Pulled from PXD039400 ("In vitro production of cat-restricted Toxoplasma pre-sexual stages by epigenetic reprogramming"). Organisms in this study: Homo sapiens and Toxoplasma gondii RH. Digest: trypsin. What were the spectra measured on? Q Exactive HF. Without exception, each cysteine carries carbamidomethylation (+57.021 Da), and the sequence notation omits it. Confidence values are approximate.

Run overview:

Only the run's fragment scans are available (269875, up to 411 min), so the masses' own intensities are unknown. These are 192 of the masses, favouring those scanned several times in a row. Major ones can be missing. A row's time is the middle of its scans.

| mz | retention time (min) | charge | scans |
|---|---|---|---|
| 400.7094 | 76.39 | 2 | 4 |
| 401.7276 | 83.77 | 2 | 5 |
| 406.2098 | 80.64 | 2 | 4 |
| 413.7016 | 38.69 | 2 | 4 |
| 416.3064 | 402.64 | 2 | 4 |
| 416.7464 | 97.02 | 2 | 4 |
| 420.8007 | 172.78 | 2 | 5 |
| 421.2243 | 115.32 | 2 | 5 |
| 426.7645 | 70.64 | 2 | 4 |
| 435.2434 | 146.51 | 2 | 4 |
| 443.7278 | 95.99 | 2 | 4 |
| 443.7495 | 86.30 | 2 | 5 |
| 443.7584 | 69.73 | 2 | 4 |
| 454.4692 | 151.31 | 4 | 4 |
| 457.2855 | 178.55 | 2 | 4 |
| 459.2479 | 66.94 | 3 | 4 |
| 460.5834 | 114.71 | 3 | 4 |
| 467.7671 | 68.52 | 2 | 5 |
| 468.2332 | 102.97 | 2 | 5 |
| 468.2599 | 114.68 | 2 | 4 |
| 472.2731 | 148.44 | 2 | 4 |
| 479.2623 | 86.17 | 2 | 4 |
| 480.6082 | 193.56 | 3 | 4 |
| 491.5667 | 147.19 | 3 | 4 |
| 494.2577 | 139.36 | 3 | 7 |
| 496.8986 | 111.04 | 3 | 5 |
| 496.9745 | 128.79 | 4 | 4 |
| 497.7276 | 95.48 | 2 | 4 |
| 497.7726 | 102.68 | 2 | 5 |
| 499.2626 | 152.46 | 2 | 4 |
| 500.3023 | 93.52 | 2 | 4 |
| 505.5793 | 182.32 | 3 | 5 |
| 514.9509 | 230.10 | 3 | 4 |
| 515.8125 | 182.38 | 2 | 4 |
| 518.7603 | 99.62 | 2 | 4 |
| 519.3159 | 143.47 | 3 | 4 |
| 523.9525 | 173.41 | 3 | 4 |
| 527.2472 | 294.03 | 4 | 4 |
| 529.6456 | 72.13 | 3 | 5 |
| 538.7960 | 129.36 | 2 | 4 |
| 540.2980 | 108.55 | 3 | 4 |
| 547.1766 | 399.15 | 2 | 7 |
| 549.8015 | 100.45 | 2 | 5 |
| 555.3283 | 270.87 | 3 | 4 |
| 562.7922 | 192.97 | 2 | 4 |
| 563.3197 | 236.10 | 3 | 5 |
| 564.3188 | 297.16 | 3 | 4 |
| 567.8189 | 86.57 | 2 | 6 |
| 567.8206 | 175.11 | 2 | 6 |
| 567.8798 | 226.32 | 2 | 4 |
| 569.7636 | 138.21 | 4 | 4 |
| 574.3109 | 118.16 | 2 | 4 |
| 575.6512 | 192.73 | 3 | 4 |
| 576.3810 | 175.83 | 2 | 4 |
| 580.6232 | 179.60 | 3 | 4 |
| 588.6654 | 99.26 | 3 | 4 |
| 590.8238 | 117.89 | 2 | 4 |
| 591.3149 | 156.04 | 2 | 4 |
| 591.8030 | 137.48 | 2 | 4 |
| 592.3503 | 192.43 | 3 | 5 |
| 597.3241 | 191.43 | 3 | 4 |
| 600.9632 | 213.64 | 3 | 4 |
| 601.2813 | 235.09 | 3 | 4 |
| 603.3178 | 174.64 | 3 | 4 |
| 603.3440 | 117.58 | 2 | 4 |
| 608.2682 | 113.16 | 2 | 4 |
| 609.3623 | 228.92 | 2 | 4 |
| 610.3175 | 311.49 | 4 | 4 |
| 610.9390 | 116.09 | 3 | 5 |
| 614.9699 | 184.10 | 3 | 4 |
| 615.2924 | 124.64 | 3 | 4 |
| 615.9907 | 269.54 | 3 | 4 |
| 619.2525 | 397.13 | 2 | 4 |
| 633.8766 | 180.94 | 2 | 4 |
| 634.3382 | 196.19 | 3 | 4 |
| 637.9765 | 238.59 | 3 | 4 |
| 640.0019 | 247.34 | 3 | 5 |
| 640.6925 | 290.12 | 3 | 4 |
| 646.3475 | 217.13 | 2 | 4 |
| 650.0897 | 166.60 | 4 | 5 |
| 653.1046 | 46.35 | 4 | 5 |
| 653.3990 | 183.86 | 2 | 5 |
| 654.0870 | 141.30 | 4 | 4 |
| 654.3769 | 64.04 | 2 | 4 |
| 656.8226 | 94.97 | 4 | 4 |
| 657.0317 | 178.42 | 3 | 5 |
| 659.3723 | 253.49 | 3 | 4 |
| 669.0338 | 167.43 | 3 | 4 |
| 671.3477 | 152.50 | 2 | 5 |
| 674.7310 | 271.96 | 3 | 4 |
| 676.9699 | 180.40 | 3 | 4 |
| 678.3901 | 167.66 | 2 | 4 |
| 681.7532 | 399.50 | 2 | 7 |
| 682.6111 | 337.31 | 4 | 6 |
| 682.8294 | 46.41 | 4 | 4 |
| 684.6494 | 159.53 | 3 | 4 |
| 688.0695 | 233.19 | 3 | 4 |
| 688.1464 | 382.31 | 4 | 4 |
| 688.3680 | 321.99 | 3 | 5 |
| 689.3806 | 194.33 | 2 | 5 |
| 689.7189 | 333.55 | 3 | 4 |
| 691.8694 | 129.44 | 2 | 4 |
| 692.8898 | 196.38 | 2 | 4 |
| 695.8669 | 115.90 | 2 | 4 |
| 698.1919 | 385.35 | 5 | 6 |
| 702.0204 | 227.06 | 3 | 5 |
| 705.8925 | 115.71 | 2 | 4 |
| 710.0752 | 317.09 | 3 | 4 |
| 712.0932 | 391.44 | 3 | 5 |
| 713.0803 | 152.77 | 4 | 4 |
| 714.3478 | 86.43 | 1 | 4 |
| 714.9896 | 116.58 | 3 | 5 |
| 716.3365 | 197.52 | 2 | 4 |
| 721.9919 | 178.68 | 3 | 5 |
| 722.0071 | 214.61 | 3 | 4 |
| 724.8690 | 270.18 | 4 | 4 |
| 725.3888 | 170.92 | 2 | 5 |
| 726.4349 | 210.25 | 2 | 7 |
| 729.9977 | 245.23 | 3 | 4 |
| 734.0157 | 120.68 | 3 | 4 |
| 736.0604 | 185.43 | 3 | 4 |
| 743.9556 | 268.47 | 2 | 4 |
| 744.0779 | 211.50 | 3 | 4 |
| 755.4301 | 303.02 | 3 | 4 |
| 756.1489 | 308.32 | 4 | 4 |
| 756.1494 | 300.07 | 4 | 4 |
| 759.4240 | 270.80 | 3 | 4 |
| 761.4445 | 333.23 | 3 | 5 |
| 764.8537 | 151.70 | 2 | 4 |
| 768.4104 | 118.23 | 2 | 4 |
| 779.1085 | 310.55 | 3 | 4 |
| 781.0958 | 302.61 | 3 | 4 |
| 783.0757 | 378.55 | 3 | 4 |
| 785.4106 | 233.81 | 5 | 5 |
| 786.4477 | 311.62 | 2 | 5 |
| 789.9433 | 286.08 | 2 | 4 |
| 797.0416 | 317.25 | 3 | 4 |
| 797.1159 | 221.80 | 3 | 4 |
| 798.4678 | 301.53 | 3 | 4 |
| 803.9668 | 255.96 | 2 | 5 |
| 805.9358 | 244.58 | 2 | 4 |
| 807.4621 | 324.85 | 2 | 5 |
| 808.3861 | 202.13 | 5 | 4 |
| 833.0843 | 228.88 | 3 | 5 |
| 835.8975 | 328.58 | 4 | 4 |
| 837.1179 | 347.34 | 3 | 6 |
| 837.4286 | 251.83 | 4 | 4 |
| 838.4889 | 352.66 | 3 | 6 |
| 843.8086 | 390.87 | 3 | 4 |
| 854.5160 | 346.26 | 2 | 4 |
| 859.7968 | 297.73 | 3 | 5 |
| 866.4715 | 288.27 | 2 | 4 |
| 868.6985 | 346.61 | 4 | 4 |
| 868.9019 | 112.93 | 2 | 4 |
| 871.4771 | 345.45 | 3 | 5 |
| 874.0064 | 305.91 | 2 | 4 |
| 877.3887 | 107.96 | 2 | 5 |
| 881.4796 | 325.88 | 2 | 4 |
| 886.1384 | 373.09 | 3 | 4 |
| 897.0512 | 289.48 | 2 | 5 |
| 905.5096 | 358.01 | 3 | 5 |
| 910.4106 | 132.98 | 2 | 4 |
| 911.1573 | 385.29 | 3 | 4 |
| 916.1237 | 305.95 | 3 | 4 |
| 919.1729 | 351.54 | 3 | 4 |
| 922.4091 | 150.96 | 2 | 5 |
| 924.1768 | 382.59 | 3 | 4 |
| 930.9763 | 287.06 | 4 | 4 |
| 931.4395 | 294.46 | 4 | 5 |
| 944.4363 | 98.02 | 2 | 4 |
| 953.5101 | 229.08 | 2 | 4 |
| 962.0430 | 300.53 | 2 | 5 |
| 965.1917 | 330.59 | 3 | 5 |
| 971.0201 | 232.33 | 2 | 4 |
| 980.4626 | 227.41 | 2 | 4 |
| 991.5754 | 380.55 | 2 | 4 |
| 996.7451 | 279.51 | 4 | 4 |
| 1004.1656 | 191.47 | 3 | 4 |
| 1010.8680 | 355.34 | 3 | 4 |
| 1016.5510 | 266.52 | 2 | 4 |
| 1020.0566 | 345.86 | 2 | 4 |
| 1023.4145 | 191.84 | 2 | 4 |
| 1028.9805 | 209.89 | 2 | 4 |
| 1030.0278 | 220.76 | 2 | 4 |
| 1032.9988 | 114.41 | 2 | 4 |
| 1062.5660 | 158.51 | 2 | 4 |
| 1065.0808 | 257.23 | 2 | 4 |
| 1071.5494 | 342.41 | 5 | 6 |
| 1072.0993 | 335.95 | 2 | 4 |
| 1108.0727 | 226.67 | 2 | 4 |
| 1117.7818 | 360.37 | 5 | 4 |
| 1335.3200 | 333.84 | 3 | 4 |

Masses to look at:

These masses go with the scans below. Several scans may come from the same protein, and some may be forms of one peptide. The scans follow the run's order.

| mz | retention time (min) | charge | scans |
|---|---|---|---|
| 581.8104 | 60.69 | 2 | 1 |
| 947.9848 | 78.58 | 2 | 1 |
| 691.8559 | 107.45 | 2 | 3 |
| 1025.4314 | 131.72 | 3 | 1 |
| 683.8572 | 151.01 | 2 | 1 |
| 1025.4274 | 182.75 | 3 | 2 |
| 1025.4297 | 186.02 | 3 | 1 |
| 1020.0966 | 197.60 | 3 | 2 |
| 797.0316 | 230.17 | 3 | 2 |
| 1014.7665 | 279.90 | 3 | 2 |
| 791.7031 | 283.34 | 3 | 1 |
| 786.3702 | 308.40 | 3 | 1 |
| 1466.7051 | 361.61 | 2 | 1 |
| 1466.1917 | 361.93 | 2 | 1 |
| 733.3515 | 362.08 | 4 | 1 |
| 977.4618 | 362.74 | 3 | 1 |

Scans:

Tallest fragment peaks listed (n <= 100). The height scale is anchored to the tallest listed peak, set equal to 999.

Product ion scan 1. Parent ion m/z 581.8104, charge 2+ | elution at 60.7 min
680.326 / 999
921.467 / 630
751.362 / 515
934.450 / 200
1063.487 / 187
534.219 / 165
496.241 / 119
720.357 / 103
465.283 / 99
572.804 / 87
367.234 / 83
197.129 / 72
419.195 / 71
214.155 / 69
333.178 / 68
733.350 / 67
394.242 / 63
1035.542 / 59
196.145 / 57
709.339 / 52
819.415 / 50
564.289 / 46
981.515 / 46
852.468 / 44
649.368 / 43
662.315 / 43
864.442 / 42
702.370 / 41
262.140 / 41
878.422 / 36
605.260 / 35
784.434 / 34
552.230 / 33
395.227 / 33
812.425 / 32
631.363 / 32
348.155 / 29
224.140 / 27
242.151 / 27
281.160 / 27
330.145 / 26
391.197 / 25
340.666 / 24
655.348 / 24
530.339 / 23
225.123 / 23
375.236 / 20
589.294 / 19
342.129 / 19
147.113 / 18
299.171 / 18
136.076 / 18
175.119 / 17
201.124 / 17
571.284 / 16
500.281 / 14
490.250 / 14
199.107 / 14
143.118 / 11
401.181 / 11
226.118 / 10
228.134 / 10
Putative peptide: QLGLAPSYADK (secure, 99%)
Source protein: Calmodulin (BN1205_076770, A0A0F7V1A1, Toxoplasma gondii)
Peak identities: immonium Y = 136.08 | y1 = 147.11 | a2 = 214.16 | b2-H2O = 224.14 | b2-NH3 = 225.12 | b2 = 242.15 | y2 = 262.14 | b3-H2O = 281.16 | b3 = 299.17 | PSY-H2O internal = 330.15 | y3 = 333.18 | y6²⁺ = 340.67 | PSY internal = 348.16 | b4-H2O = 394.24 | b4-NH3 = 395.23 | APSY internal = 419.20 | b5-H2O = 465.28 | y4 = 496.24 | PSYAD internal = 534.22 | p-H2O²⁺ = 572.80 | b7-H2O = 649.37 | y6-H2O = 662.32 | y6 = 680.33 | y7-H2O = 733.35 | y7 = 751.36 | b8-H2O = 812.43 | y8 = 864.44 | y9 = 921.47

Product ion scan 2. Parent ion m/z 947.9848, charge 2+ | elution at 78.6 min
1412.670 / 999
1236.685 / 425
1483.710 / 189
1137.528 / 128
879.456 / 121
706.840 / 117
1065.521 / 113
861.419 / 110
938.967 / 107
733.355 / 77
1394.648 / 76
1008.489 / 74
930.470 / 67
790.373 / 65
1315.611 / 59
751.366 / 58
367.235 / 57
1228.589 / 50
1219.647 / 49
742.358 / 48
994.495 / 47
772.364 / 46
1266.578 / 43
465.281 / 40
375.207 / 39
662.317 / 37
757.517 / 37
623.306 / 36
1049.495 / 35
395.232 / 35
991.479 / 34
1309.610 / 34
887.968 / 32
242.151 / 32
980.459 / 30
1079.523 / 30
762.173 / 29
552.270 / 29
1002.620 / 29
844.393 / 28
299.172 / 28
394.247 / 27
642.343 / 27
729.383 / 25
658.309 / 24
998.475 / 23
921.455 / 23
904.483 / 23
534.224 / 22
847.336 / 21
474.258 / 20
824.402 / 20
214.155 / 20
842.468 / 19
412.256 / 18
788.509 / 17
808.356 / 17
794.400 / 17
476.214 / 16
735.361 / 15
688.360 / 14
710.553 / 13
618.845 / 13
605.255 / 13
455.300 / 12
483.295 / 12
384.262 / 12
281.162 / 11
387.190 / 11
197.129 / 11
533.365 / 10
Against scan 1, the neutral mass is about 732.35 Da heavier. The peaks in common include that scan's b2 and b3. Moved by the same mass: that scan's y1 to 879.46 (y7 here), y2 to 994.50 (y8 here), y3 to 1065.52 (y9 here), y4 to 1228.59 (y10 here), y6 to 1412.67 (y12 here).
Putative peptide: QLGLAPSYADKQAFEEK (secure, 99%)
Source protein: Calmodulin (BN1205_076770, A0A0F7V1A1, Toxoplasma gondii)
Peak identities: a2 = 214.16 | b2 = 242.15 | b3-H2O = 281.16 | b3 = 299.17 | a4 = 384.26 | y3-H2O = 387.19 | b4-H2O = 394.25 | b4-NH3 = 395.23 | b4 = 412.26 | a5 = 455.30 | b5-H2O = 465.28 | QAFE internal = 476.21 | b5 = 483.30 | PSYAD internal = 534.22 | y4 = 552.27 | y5 = 623.31 | y11²⁺ = 658.31 | PSYADK internal = 662.32 | y12²⁺ = 706.84 | y6-H2O = 733.36 | y13²⁺ = 742.36 | y6 = 751.37 | y7 = 879.46 | p-H2O²⁺ = 938.97 | y8 = 994.50 | y9 = 1065.52 | y10 = 1228.59 | y11 = 1315.61 | y12-H2O = 1394.65 | y12 = 1412.67 | y13 = 1483.71

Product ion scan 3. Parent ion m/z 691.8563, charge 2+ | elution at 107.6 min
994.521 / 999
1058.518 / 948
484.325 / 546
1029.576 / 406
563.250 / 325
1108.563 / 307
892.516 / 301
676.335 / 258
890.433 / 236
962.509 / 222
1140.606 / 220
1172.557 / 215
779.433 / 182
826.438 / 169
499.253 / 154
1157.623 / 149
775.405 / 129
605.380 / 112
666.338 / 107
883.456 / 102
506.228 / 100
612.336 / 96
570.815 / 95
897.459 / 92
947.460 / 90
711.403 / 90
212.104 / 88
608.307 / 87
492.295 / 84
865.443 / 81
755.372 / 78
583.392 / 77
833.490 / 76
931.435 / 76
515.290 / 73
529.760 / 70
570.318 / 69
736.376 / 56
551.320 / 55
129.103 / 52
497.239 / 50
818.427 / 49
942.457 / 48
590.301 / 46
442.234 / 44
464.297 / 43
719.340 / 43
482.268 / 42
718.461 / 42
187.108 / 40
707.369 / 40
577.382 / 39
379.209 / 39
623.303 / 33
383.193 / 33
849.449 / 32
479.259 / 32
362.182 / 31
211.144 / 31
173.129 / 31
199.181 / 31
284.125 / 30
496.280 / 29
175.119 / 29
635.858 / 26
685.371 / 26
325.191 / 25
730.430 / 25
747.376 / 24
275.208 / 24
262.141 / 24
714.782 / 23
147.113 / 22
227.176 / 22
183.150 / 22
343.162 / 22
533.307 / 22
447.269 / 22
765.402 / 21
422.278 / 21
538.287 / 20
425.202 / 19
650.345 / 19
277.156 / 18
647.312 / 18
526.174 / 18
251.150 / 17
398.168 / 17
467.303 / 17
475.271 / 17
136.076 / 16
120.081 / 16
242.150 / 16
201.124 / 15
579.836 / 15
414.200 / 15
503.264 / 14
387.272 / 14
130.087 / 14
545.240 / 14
Putative peptide: LPNPADVLGPM(ox)DK (secure, 99%)
Source protein: Calmodulin (BN1205_076770, A0A0F7V1A1, Toxoplasma gondii)
Peak identities: y1-H2O = 129.10 | y1-NH3 = 130.09 | y1 = 147.11 | a2 = 183.15 | b2 = 211.14 | y2 = 262.14 | PAD internal = 284.13 | b3 = 325.19 | PADV internal = 383.19 | NPAD internal = 398.17 | b5-H2O = 475.27 | PADVL internal = 496.28 | y5-CH4SO = 499.25 | y4 = 506.23 | y10²⁺ = 529.76 | y5-H2O = 545.24 | y5 = 563.25 | b6-H2O = 590.30 | b6 = 608.31 | y6-CH4SO = 612.34 | y6 = 676.34 | b7 = 707.37 | y7-CH4SO = 711.40 | y7 = 775.41 | y8-CH4SO = 826.44 | y8 = 890.43 | y10-CH4SO = 994.52 | y10 = 1058.52 | y11-CH4SO = 1108.56 | y11 = 1172.56

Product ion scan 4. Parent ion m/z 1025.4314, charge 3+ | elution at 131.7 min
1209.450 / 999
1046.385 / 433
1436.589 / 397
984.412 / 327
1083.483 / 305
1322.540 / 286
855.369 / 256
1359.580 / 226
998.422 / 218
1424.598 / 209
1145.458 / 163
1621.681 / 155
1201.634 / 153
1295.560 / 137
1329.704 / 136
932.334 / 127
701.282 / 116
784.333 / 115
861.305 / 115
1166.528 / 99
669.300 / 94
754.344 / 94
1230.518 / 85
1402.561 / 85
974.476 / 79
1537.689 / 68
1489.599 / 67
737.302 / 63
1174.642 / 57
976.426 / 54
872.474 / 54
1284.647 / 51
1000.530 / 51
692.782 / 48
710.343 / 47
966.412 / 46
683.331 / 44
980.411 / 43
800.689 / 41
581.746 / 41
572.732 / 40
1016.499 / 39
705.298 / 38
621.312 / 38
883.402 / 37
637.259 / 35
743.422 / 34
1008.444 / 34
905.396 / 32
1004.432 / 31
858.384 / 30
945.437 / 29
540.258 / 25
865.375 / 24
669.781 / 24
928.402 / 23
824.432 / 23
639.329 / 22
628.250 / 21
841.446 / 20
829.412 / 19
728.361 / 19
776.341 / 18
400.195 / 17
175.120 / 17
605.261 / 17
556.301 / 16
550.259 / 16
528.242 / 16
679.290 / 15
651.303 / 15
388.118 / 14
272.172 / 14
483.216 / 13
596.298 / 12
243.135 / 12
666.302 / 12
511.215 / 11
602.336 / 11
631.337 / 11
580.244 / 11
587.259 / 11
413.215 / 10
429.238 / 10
Putative peptide: EGGRPAADEDM(ox)QEALEEM(ox)VEADEMYAR (secure, 99%)
Source protein: Calmodulin (BN1205_076770, A0A0F7V1A1, Toxoplasma gondii)
Peak identities: y1 = 175.12 | b4 = 400.20 | y4 = 540.26 | b7-H2O = 621.31 | b12-H2O²⁺ = 628.25 | b12²⁺ = 637.26 | b7 = 639.33 | y5 = 669.30 | b13-H2O²⁺ = 692.78 | b14²⁺ = 737.30 | b8 = 754.34 | y6 = 784.33 | y7 = 855.37 | b9-H2O = 865.38 | b9 = 883.40 | b10-H2O = 980.41 | y8 = 984.41 | b10 = 998.42 | y9 = 1083.48 | b11 = 1145.46 | y10 = 1230.52 | y11-CH4SO = 1295.56 | b13 = 1402.56 | y12-CH4SO = 1424.60 | y13-CH4SO = 1537.69

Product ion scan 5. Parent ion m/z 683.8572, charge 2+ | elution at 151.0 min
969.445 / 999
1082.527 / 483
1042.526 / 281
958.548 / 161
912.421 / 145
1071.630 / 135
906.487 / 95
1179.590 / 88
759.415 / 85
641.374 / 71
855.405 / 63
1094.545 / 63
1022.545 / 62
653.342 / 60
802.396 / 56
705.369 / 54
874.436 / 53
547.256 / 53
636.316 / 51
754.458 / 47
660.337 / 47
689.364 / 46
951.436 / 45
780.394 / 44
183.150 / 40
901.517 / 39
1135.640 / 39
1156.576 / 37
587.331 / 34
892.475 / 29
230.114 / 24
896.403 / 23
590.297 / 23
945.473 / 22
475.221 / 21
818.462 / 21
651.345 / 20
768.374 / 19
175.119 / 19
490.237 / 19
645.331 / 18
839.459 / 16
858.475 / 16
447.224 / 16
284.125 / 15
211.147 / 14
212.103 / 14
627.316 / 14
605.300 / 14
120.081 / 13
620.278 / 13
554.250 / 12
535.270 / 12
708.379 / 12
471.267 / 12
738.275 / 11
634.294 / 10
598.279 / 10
Relative to scan 3, this peptide measures about 16.00 Da lighter. The peaks in common include that scan's b2. Shifted by that mass: that scan's y4 to 490.24, y5 to 547.26, y6 to 660.34, y7 to 759.42, y8 to 874.44.
Putative peptide: LPNPADVLGPMDK (secure, 99%)
Source protein: Calmodulin (BN1205_076770, A0A0F7V1A1, Toxoplasma gondii)
Peak identities: a2 = 183.15 | b2 = 211.15 | y4 = 490.24 | y5 = 547.26 | b6-H2O = 590.30 | y12²⁺ = 627.32 | y6 = 660.34 | b7-H2O = 689.36 | y7 = 759.42 | y8 = 874.44 | y9 = 945.47 | y10 = 1042.53 | y11 = 1156.58

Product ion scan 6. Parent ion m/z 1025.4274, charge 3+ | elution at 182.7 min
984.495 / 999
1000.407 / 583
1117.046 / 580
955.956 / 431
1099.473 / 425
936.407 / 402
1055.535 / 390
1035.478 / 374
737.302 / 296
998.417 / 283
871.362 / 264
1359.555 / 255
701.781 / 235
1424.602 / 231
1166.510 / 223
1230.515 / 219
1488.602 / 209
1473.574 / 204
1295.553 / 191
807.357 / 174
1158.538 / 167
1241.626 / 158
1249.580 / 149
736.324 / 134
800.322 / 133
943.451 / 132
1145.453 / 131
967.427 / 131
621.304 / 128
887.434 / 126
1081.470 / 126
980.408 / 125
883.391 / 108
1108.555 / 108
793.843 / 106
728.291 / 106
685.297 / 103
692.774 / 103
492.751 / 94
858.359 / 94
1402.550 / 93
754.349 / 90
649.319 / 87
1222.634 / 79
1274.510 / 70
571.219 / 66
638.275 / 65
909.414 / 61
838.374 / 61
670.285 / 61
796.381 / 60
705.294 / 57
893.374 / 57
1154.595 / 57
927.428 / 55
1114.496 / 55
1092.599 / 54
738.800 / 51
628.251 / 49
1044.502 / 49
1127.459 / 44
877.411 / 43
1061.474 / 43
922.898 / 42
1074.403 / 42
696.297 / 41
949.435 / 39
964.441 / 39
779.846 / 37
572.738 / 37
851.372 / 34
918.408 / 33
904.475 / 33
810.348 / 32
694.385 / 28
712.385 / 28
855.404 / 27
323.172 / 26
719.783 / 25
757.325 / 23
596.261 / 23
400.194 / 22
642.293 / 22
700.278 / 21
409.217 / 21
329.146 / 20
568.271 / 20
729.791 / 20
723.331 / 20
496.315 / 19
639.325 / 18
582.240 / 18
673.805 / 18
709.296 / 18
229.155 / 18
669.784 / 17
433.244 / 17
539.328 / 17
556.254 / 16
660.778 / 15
Same precursor as scan 4, but 51 min later. A modification may sit on another residue here, which would move the fragments between the two sites. The peaks in common include that scan's b7, b8, b9, b10, b11, b13, b14²⁺ and y10.
Putative peptide: EGGRPAADEDM(ox)QEALEEMVEADEM(ox)YAR (secure, 99%)
Source protein: Calmodulin (BN1205_076770, A0A0F7V1A1, Toxoplasma gondii)
Peak identities: QEA internal = 329.15 | b4 = 400.19 | y3 = 409.22 | y4 = 556.25 | b7-H2O = 621.30 | b12-H2O²⁺ = 628.25 | b7 = 639.33 | y5 = 685.30 | b13-H2O²⁺ = 692.77 | b13²⁺ = 701.78 | b14-H2O²⁺ = 728.29 | y6-CH4SO = 736.32 | b14²⁺ = 737.30 | b8 = 754.35 | b15²⁺ = 793.84 | y6 = 800.32 | b16²⁺ = 858.36 | y7 = 871.36 | b9 = 883.39 | y8-CH4SO = 936.41 | b10-H2O = 980.41 | b10 = 998.42 | y8 = 1000.41 | y9-CH4SO = 1035.48 | y9-H2O = 1081.47 | y9 = 1099.47 | b11 = 1145.45 | y10-CH4SO = 1166.51 | y10 = 1230.52 | y11-CH4SO = 1295.55 | y11 = 1359.56 | b13 = 1402.55 | y12-CH4SO = 1424.60 | b14 = 1473.57 | y12 = 1488.60

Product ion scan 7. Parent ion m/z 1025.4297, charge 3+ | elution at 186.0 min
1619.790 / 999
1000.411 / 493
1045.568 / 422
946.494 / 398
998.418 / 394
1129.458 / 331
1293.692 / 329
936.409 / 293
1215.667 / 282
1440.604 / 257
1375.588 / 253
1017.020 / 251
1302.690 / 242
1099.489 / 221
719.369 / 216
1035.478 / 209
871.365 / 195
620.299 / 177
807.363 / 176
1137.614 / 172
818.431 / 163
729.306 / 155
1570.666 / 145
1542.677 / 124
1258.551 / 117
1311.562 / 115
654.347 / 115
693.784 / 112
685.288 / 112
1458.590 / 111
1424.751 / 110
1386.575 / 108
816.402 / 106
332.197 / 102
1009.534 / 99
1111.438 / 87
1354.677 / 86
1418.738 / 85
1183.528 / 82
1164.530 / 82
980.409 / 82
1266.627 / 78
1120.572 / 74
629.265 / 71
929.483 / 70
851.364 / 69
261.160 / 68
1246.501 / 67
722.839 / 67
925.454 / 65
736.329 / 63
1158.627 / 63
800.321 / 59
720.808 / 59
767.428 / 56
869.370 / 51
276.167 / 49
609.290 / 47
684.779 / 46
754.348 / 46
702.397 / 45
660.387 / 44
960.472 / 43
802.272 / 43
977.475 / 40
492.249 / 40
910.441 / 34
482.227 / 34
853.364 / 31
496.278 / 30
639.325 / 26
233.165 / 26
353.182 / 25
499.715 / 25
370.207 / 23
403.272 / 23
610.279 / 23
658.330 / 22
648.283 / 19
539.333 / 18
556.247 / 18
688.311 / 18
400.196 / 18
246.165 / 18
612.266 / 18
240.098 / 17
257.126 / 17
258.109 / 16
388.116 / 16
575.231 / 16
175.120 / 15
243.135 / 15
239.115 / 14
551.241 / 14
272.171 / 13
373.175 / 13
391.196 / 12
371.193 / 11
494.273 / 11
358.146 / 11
The same precursor as scan 4, but 54 min later. A modification may sit on another residue here, which would move the fragments between the two sites. Shared peaks include scan 4's b4, b7, b8, b10 and y1.
Putative peptide: EGGRPAADEDMQEALEEM(ox)VEADEM(ox)YAR (secure, 98%)
Source protein: Calmodulin (BN1205_076770, A0A0F7V1A1, Toxoplasma gondii)
Peak identities: y1 = 175.12 | AAD internal = 258.11 | b4 = 400.20 | b10²⁺ = 499.72 | y4 = 556.25 | b12²⁺ = 629.27 | b7 = 639.33 | b13-H2O²⁺ = 684.78 | y5 = 685.29 | b13²⁺ = 693.78 | b14²⁺ = 729.31 | b8-H2O = 736.33 | b8 = 754.35 | y6 = 800.32 | y7-CH4SO = 807.36 | y7-H2O = 853.36 | y7 = 871.37 | y8-CH4SO = 936.41 | b10-H2O = 980.41 | b10 = 998.42 | y8 = 1000.41 | y9-CH4SO = 1035.48 | y9 = 1099.49 | b11-H2O = 1111.44 | b11 = 1129.46 | y10 = 1246.50 | y11-CH4SO = 1311.56 | b13 = 1386.58 | y12-CH4SO = 1440.60 | b15 = 1570.67

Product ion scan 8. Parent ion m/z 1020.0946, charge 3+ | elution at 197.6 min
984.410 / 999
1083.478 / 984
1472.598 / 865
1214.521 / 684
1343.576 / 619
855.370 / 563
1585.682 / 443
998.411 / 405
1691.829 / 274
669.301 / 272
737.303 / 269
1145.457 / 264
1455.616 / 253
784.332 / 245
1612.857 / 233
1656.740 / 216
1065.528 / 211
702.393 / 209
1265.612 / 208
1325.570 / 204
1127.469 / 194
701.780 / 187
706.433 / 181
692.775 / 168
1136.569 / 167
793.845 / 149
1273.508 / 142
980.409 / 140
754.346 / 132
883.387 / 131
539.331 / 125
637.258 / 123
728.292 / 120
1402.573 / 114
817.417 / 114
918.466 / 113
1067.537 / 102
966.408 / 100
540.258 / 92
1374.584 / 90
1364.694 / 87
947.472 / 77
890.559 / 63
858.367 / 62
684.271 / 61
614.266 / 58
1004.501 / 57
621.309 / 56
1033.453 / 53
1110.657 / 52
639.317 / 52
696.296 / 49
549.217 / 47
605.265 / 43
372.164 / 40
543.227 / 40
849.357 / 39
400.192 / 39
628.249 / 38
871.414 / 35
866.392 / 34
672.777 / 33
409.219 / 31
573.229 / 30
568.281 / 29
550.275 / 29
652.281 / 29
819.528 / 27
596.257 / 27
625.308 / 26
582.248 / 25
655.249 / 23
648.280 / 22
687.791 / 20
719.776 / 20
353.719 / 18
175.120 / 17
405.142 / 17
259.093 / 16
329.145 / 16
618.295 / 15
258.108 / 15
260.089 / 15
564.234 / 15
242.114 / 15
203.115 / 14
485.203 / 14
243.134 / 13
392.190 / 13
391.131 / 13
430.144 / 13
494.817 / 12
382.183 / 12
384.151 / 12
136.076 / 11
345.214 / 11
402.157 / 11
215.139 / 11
Compared with scan 6, this peptide measures about 16.00 Da lighter. Shared peaks include scan 6's b10, b11, b13, b13²⁺, b14²⁺, b15²⁺, b16²⁺ and y3. Moved by the same mass: that scan's y4 to 540.26, y5 to 669.30, y6 to 784.33, y7 to 855.37, y8 to 984.41.
Putative peptide: EGGRPAADEDM(ox)QEALEEMVEADEMYAR (secure, 99%)
Source protein: Calmodulin (BN1205_076770, A0A0F7V1A1, Toxoplasma gondii)
Peak identities: immonium Y = 136.08 | y1 = 175.12 | LE-CO internal = 215.14 | LE internal = 243.13 | QE internal = 258.11 | EE internal = 259.09 | QEA internal = 329.15 | b4-H2O = 382.18 | y6-NH3²⁺ = 384.15 | DM(ox)Q internal = 391.13 | y3-NH3 = 392.19 | b4 = 400.19 | M(ox)QE internal = 405.14 | y3 = 409.22 | y4 = 540.26 | b6-H2O = 550.28 | b11-H2O²⁺ = 564.23 | b6 = 568.28 | b11²⁺ = 573.23 | b7-H2O = 621.31 | b12-H2O²⁺ = 628.25 | b12²⁺ = 637.26 | b7 = 639.32 | y5-NH3 = 652.28 | y5 = 669.30 | b13-H2O²⁺ = 692.78 | b13²⁺ = 701.78 | b14-H2O²⁺ = 728.29 | b14²⁺ = 737.30 | b8 = 754.35 | y6 = 784.33 | b15²⁺ = 793.85 | b16-H2O²⁺ = 849.36 | y7 = 855.37 | b16²⁺ = 858.37 | b9 = 883.39 | y8-H2O = 966.41 | b10-H2O = 980.41 | y8 = 984.41 | b10 = 998.41 | y9 = 1083.48 | b11 = 1145.46 | y10 = 1214.52 | b12 = 1273.51 | y11-H2O = 1325.57 | y11 = 1343.58 | b13 = 1402.57 | y12 = 1472.60 | y13 = 1585.68 | y14 = 1656.74

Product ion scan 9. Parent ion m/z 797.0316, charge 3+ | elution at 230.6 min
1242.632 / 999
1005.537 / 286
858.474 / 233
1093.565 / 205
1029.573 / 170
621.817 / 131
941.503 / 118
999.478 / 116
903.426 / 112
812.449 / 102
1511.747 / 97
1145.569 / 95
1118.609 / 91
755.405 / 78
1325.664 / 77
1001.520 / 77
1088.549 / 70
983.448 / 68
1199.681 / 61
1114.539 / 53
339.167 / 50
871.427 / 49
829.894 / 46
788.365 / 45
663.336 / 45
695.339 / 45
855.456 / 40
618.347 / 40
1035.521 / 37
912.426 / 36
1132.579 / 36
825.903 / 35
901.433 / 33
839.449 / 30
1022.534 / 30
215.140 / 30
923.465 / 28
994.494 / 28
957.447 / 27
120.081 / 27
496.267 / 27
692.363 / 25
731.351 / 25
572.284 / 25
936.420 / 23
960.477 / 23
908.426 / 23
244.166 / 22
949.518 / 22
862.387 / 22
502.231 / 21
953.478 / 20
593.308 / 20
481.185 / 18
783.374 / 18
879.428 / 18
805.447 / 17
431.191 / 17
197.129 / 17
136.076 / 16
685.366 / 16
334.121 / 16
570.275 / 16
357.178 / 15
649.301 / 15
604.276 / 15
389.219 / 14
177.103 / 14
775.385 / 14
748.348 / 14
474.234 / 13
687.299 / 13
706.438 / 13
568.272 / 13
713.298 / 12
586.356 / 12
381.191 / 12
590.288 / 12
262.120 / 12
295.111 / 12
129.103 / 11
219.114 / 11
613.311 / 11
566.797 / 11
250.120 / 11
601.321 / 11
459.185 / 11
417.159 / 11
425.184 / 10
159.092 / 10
Putative peptide: ELNYFM(ox)WM(ox)PGFEWRPEPK (probable, 90%)
Source protein: Calmodulin (BN1205_076770, A0A0F7V1A1, Toxoplasma gondii)
Peak identities: immonium F = 120.08 | y1-H2O = 129.10 | immonium Y = 136.08 | immonium W = 159.09 | a2 = 215.14 | y2 = 244.17 | b3-H2O = 339.17 | b3 = 357.18 | NYF internal = 425.18 | PGFE internal = 431.19 | b4-H2O = 502.23 | y10-NH3²⁺ = 613.31 | y10²⁺ = 621.82 | b5-H2O = 649.30 | y11-CH4SO²⁺ = 663.34 | y11²⁺ = 695.34 | y12²⁺ = 788.37 | y6 = 812.45 | y7-H2O = 923.47 | y8 = 1088.55 | y9 = 1145.57 | y10 = 1242.63 | y11-CH4SO = 1325.66 | y12-CH4SO = 1511.75

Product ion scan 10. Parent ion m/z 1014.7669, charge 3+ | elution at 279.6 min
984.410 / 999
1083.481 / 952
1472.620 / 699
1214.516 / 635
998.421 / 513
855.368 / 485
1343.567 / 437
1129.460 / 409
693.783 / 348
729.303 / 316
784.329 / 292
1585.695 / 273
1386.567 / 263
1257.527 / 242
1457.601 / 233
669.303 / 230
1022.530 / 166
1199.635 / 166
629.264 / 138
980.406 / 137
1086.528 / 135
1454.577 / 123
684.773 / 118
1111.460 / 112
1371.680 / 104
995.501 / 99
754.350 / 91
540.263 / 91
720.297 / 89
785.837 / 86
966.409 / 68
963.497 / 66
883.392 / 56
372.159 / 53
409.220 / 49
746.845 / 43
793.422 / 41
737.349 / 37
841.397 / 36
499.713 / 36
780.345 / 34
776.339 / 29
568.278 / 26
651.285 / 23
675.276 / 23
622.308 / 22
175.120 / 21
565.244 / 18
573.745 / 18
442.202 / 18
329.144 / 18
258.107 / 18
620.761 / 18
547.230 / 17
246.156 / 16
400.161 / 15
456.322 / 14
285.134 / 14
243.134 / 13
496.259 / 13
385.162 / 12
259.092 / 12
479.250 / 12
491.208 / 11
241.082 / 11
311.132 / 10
Against scan 8, this peptide measures about 15.98 Da lighter. Recurring here: scan 8's y6, y7, y8, y9, y10, y11, y12 and y13. Moved by the same mass, divided by the ion's charge: scan 8's b11 to 1129.46, b12 to 1257.53, b12²⁺ to 629.26, b13 to 1386.57, b13²⁺ to 693.78.
Putative peptide: EGGRPAADEDMQEALEEMVEADEMYAR (secure, 99%)
Source protein: Calmodulin (BN1205_076770, A0A0F7V1A1, Toxoplasma gondii)
Peak identities: y1 = 175.12 | EE-H2O internal = 241.08 | LE internal = 243.13 | y2 = 246.16 | QE internal = 258.11 | EE internal = 259.09 | QEA internal = 329.14 | y3 = 409.22 | b9²⁺ = 442.20 | b10²⁺ = 499.71 | y4 = 540.26 | b6 = 568.28 | b12²⁺ = 629.26 | y5-H2O = 651.29 | y5 = 669.30 | b13-H2O²⁺ = 684.77 | b13²⁺ = 693.78 | b14-H2O²⁺ = 720.30 | b14²⁺ = 729.30 | b8 = 754.35 | y6 = 784.33 | b15²⁺ = 785.84 | y7 = 855.37 | b9 = 883.39 | y8-H2O = 966.41 | b18²⁺ = 980.41 | y8 = 984.41 | b10 = 998.42 | y9 = 1083.48 | b11-H2O = 1111.46 | b11 = 1129.46 | y10 = 1214.52 | b12 = 1257.53 | y11 = 1343.57 | b13 = 1386.57 | b14 = 1457.60 | y12 = 1472.62 | y13 = 1585.70

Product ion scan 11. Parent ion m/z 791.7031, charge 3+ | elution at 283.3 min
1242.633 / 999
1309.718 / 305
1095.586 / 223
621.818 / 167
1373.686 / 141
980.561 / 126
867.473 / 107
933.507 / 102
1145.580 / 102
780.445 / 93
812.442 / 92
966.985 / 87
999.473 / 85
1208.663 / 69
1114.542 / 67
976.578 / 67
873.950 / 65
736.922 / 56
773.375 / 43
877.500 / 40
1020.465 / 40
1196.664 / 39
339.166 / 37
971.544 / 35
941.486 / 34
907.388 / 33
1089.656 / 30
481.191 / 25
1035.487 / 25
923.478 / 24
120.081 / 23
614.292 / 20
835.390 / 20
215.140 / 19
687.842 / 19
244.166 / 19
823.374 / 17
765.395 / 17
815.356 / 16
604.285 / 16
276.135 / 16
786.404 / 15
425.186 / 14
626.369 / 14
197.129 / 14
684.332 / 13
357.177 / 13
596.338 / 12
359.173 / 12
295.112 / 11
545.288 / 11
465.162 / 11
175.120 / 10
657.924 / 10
Compared with scan 9, this peptide measures about 15.99 Da lighter. Shared peaks include that scan's b3, y2, y6, y9, y10 and y10²⁺.
Putative peptide: ELNYFM(ox)WMPGFEWRPEPK (probable, 85%); alternatively ELNYFMWM(ox)PGFEWRPEPK (outside chance, 5%)
Localization is not certain.
Source protein: Calmodulin (BN1205_076770, A0A0F7V1A1, Toxoplasma gondii)
Peak identities for the leading candidate: immonium F = 120.08 | a2 = 215.14 | y2 = 244.17 | FM(ox) internal = 295.11 | b3-H2O = 339.17 | b3 = 357.18 | NYF internal = 425.19 | M(ox)WM internal = 465.16 | FM(ox)W internal = 481.19 | y10²⁺ = 621.82 | y5 = 626.37 | PGFEWR internal = 773.38 | y6 = 812.44 | y7-H2O = 923.48 | y7 = 941.49 | y9 = 1145.58 | y10 = 1242.63 | y11 = 1373.69

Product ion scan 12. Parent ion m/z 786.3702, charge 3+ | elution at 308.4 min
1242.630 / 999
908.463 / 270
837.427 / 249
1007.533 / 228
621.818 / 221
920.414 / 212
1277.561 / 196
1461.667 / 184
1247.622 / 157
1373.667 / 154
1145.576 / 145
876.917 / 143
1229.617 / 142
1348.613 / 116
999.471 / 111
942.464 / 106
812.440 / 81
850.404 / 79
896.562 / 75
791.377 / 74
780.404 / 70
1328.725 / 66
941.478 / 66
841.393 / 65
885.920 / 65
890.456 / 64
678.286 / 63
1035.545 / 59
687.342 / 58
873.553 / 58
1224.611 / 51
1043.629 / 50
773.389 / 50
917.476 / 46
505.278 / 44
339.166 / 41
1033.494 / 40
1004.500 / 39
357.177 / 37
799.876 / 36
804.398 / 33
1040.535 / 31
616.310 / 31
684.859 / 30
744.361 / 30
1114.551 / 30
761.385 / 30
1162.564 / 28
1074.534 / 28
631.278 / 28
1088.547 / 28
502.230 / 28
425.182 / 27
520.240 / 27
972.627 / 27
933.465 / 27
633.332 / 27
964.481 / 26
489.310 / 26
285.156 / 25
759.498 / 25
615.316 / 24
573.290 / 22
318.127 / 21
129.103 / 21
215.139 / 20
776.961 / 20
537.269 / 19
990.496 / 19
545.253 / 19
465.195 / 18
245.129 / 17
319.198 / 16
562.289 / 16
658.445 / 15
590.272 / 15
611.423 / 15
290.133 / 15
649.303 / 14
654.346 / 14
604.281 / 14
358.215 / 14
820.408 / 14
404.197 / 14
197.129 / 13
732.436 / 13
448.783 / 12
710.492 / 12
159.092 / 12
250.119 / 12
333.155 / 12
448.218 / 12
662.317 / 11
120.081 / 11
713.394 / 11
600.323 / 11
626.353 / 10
Against scan 11, the neutral mass is about 16.00 Da lighter. Recurring here: that scan's b3, y6, y7, y9, y10, y10²⁺ and y11.
Putative peptide: ELNYFMWMPGFEWRPEPK (secure, 99%)
Source protein: Calmodulin (BN1205_076770, A0A0F7V1A1, Toxoplasma gondii)
Peak identities: immonium F = 120.08 | y1-H2O = 129.10 | immonium W = 159.09 | a2 = 215.14 | b3-H2O = 339.17 | b3 = 357.18 | NYF internal = 425.18 | FMW internal = 465.20 | b4-H2O = 502.23 | b4 = 520.24 | y9²⁺ = 573.29 | y10²⁺ = 621.82 | y5 = 626.35 | b5-H2O = 649.30 | y11²⁺ = 687.34 | y6 = 812.44 | y7 = 941.48 | y8 = 1088.55 | y9 = 1145.58 | y10-H2O = 1224.61 | y10 = 1242.63 | y11 = 1373.67

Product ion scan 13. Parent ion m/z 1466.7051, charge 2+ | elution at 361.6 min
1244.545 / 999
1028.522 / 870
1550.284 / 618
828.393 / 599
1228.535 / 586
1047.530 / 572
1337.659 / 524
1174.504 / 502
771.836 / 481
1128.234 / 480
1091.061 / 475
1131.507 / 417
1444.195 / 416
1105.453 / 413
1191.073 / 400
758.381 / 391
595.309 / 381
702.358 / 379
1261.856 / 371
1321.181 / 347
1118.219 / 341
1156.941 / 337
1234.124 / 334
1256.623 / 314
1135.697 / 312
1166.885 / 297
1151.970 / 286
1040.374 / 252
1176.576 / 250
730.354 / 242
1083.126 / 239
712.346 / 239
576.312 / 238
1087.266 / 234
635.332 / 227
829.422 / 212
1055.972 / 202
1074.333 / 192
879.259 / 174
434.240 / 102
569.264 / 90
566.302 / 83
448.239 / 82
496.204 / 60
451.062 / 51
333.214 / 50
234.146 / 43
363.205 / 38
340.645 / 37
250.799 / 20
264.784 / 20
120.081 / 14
Putative peptide: FVGTSTHPEDNIEDLVEAFAYFDVSK via the M+2 peak (probable, 90%)
Source protein: Calmodulin (BN1205_076770, A0A0F7V1A1, Toxoplasma gondii)
Peak identities: immonium F = 120.08 | y2 = 234.15 | y3 = 333.21 | y4 = 448.24 | y5 = 595.31 | a7 = 702.36 | b7-H2O = 712.35 | b7 = 730.35 | y6 = 758.38 | b14²⁺ = 771.84 | b15²⁺ = 828.39 | y7 = 829.42 | y9 = 1047.53 | y10 = 1176.58

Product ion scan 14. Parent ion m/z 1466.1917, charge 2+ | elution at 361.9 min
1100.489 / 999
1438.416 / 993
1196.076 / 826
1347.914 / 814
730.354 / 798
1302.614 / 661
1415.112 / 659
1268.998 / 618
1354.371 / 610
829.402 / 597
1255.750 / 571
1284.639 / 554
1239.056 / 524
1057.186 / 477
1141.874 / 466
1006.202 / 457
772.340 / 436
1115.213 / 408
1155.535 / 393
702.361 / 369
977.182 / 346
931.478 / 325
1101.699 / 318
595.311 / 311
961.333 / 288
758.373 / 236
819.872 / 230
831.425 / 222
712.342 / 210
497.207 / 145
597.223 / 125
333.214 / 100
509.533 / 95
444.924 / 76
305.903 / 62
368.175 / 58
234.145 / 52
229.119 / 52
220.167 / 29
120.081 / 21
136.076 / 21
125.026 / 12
Putative peptide: FVGTSTHPEDNIEDLVEAFAYFDVSK via the M+1 peak (uncertain, 50%); alternatively FVGTSTHPEDN(deam)IEDLVEAFAYFDVSK (outside chance, 5%)
Either deamidation, or the instrument picked a heavier isotope.
Source protein: Calmodulin (BN1205_076770, A0A0F7V1A1, Toxoplasma gondii), if the peptide is right
Peak identities for the leading candidate: immonium F = 120.08 | immonium Y = 136.08 | y2 = 234.15 | y3 = 333.21 | y5 = 595.31 | a7 = 702.36 | b7-H2O = 712.34 | b7 = 730.35 | y6 = 758.37 | b15-NH3²⁺ = 819.87 | y7 = 829.40

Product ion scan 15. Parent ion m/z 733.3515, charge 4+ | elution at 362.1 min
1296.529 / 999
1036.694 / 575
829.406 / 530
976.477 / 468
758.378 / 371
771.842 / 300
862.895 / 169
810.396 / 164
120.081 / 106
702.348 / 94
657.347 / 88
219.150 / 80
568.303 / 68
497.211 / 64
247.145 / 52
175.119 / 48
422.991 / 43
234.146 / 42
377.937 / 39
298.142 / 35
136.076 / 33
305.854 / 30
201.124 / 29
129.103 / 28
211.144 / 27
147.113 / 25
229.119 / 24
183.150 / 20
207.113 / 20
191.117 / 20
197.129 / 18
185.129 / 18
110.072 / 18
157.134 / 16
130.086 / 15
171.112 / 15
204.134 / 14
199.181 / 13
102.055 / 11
Putative peptide: FVGTSTHPEDNIEDLVEAFAYFDVSK (probable, 90%)
Source protein: Calmodulin (BN1205_076770, A0A0F7V1A1, Toxoplasma gondii)
Peak identities: immonium E = 102.06 | immonium H = 110.07 | immonium F = 120.08 | y1-H2O = 129.10 | y1-NH3 = 130.09 | immonium Y = 136.08 | y1 = 147.11 | DL-CO internal = 201.12 | a2 = 219.15 | DL internal = 229.12 | y2 = 234.15 | b2 = 247.15 | y6 = 758.38 | b14²⁺ = 771.84 | y7 = 829.41 | y8 = 976.48

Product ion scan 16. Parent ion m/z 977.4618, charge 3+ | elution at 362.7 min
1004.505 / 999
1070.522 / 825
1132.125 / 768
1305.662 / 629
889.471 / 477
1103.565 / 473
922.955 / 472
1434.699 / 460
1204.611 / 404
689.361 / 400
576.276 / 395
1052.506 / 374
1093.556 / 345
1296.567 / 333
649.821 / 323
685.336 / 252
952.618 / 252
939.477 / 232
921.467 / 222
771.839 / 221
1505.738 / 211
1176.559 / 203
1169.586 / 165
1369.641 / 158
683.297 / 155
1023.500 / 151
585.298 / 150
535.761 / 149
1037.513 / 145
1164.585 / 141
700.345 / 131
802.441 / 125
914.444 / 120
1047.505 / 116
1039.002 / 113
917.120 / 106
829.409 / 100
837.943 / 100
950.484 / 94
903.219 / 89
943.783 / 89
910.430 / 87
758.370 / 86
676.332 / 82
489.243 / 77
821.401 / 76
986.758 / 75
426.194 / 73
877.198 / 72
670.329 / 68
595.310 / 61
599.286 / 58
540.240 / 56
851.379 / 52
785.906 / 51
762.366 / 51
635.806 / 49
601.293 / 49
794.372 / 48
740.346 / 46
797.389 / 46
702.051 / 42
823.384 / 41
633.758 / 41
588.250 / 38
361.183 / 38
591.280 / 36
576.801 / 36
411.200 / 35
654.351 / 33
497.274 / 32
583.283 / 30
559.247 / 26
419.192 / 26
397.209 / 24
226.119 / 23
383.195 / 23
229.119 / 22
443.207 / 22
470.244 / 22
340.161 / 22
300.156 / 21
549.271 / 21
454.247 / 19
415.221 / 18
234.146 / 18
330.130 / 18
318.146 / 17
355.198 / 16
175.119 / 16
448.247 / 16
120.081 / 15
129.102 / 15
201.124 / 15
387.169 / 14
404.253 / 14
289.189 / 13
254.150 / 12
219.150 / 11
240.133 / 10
Same neutral mass as scan 15, in a different charge state. The peaks in common include scan 15's b14²⁺, y2, y6 and y7.
Putative peptide: FVGTSTHPEDNIEDLVEAFAYFDVSK (probable, 90%)
Source protein: Calmodulin (BN1205_076770, A0A0F7V1A1, Toxoplasma gondii)
Peak identities: immonium F = 120.08 | y1-H2O = 129.10 | a2 = 219.15 | y2 = 234.15 | y4 = 448.25 | y5 = 595.31 | y6 = 758.37 | b14²⁺ = 771.84 | y7 = 829.41 | y16-H2O²⁺ = 921.47 | y9 = 1047.51 | y18²⁺ = 1052.51 | y10 = 1176.56

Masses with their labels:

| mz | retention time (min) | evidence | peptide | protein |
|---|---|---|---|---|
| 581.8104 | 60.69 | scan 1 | QLGLAPSYADK | Calmodulin (A0A0F7V1A1) |
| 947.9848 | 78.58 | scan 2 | QLGLAPSYADKQAFEEK | Calmodulin (A0A0F7V1A1) |
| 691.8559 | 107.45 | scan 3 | LPNPADVLGPM(ox)DK | Calmodulin (A0A0F7V1A1) |
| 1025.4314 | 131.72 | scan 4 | EGGRPAADEDM(ox)QEALEEM(ox)VEADEMYAR | Calmodulin (A0A0F7V1A1) |
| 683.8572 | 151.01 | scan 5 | LPNPADVLGPMDK | Calmodulin (A0A0F7V1A1) |
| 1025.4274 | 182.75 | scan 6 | EGGRPAADEDM(ox)QEALEEMVEADEM(ox)YAR | Calmodulin (A0A0F7V1A1) |
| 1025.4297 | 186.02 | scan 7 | EGGRPAADEDMQEALEEM(ox)VEADEM(ox)YAR | Calmodulin (A0A0F7V1A1) |
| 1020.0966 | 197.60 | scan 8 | EGGRPAADEDM(ox)QEALEEMVEADEMYAR | Calmodulin (A0A0F7V1A1) |
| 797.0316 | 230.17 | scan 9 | ELNYFM(ox)WM(ox)PGFEWRPEPK | Calmodulin (A0A0F7V1A1) |
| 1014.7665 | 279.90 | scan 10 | EGGRPAADEDMQEALEEMVEADEMYAR | Calmodulin (A0A0F7V1A1) |
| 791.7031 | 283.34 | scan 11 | ELNYFM(ox)WMPGFEWRPEPK (site uncertain) | Calmodulin (A0A0F7V1A1) |
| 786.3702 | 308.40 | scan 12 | ELNYFMWMPGFEWRPEPK | Calmodulin (A0A0F7V1A1) |
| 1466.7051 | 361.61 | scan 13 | FVGTSTHPEDNIEDLVEAFAYFDVSK via the M+2 peak | Calmodulin (A0A0F7V1A1) |
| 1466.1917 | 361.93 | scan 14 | FVGTSTHPEDNIEDLVEAFAYFDVSK via the M+1 peak (uncertain) | Calmodulin (A0A0F7V1A1), if the peptide is right |
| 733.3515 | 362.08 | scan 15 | FVGTSTHPEDNIEDLVEAFAYFDVSK | Calmodulin (A0A0F7V1A1) |
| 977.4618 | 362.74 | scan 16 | FVGTSTHPEDNIEDLVEAFAYFDVSK | Calmodulin (A0A0F7V1A1) |

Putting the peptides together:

- Scans 1, 2, 3, 4, 5, 6, 7, 8, 9, 10, 11, 12, 13, 15 and 16: 6 peptides of Calmodulin (BN1205_076770, A0A0F7V1A1, Toxoplasma gondii). These scans cover residues 15-45, 60-86, 107-123 and 136-161 of its 213 residues. Scan 14 may belong here too.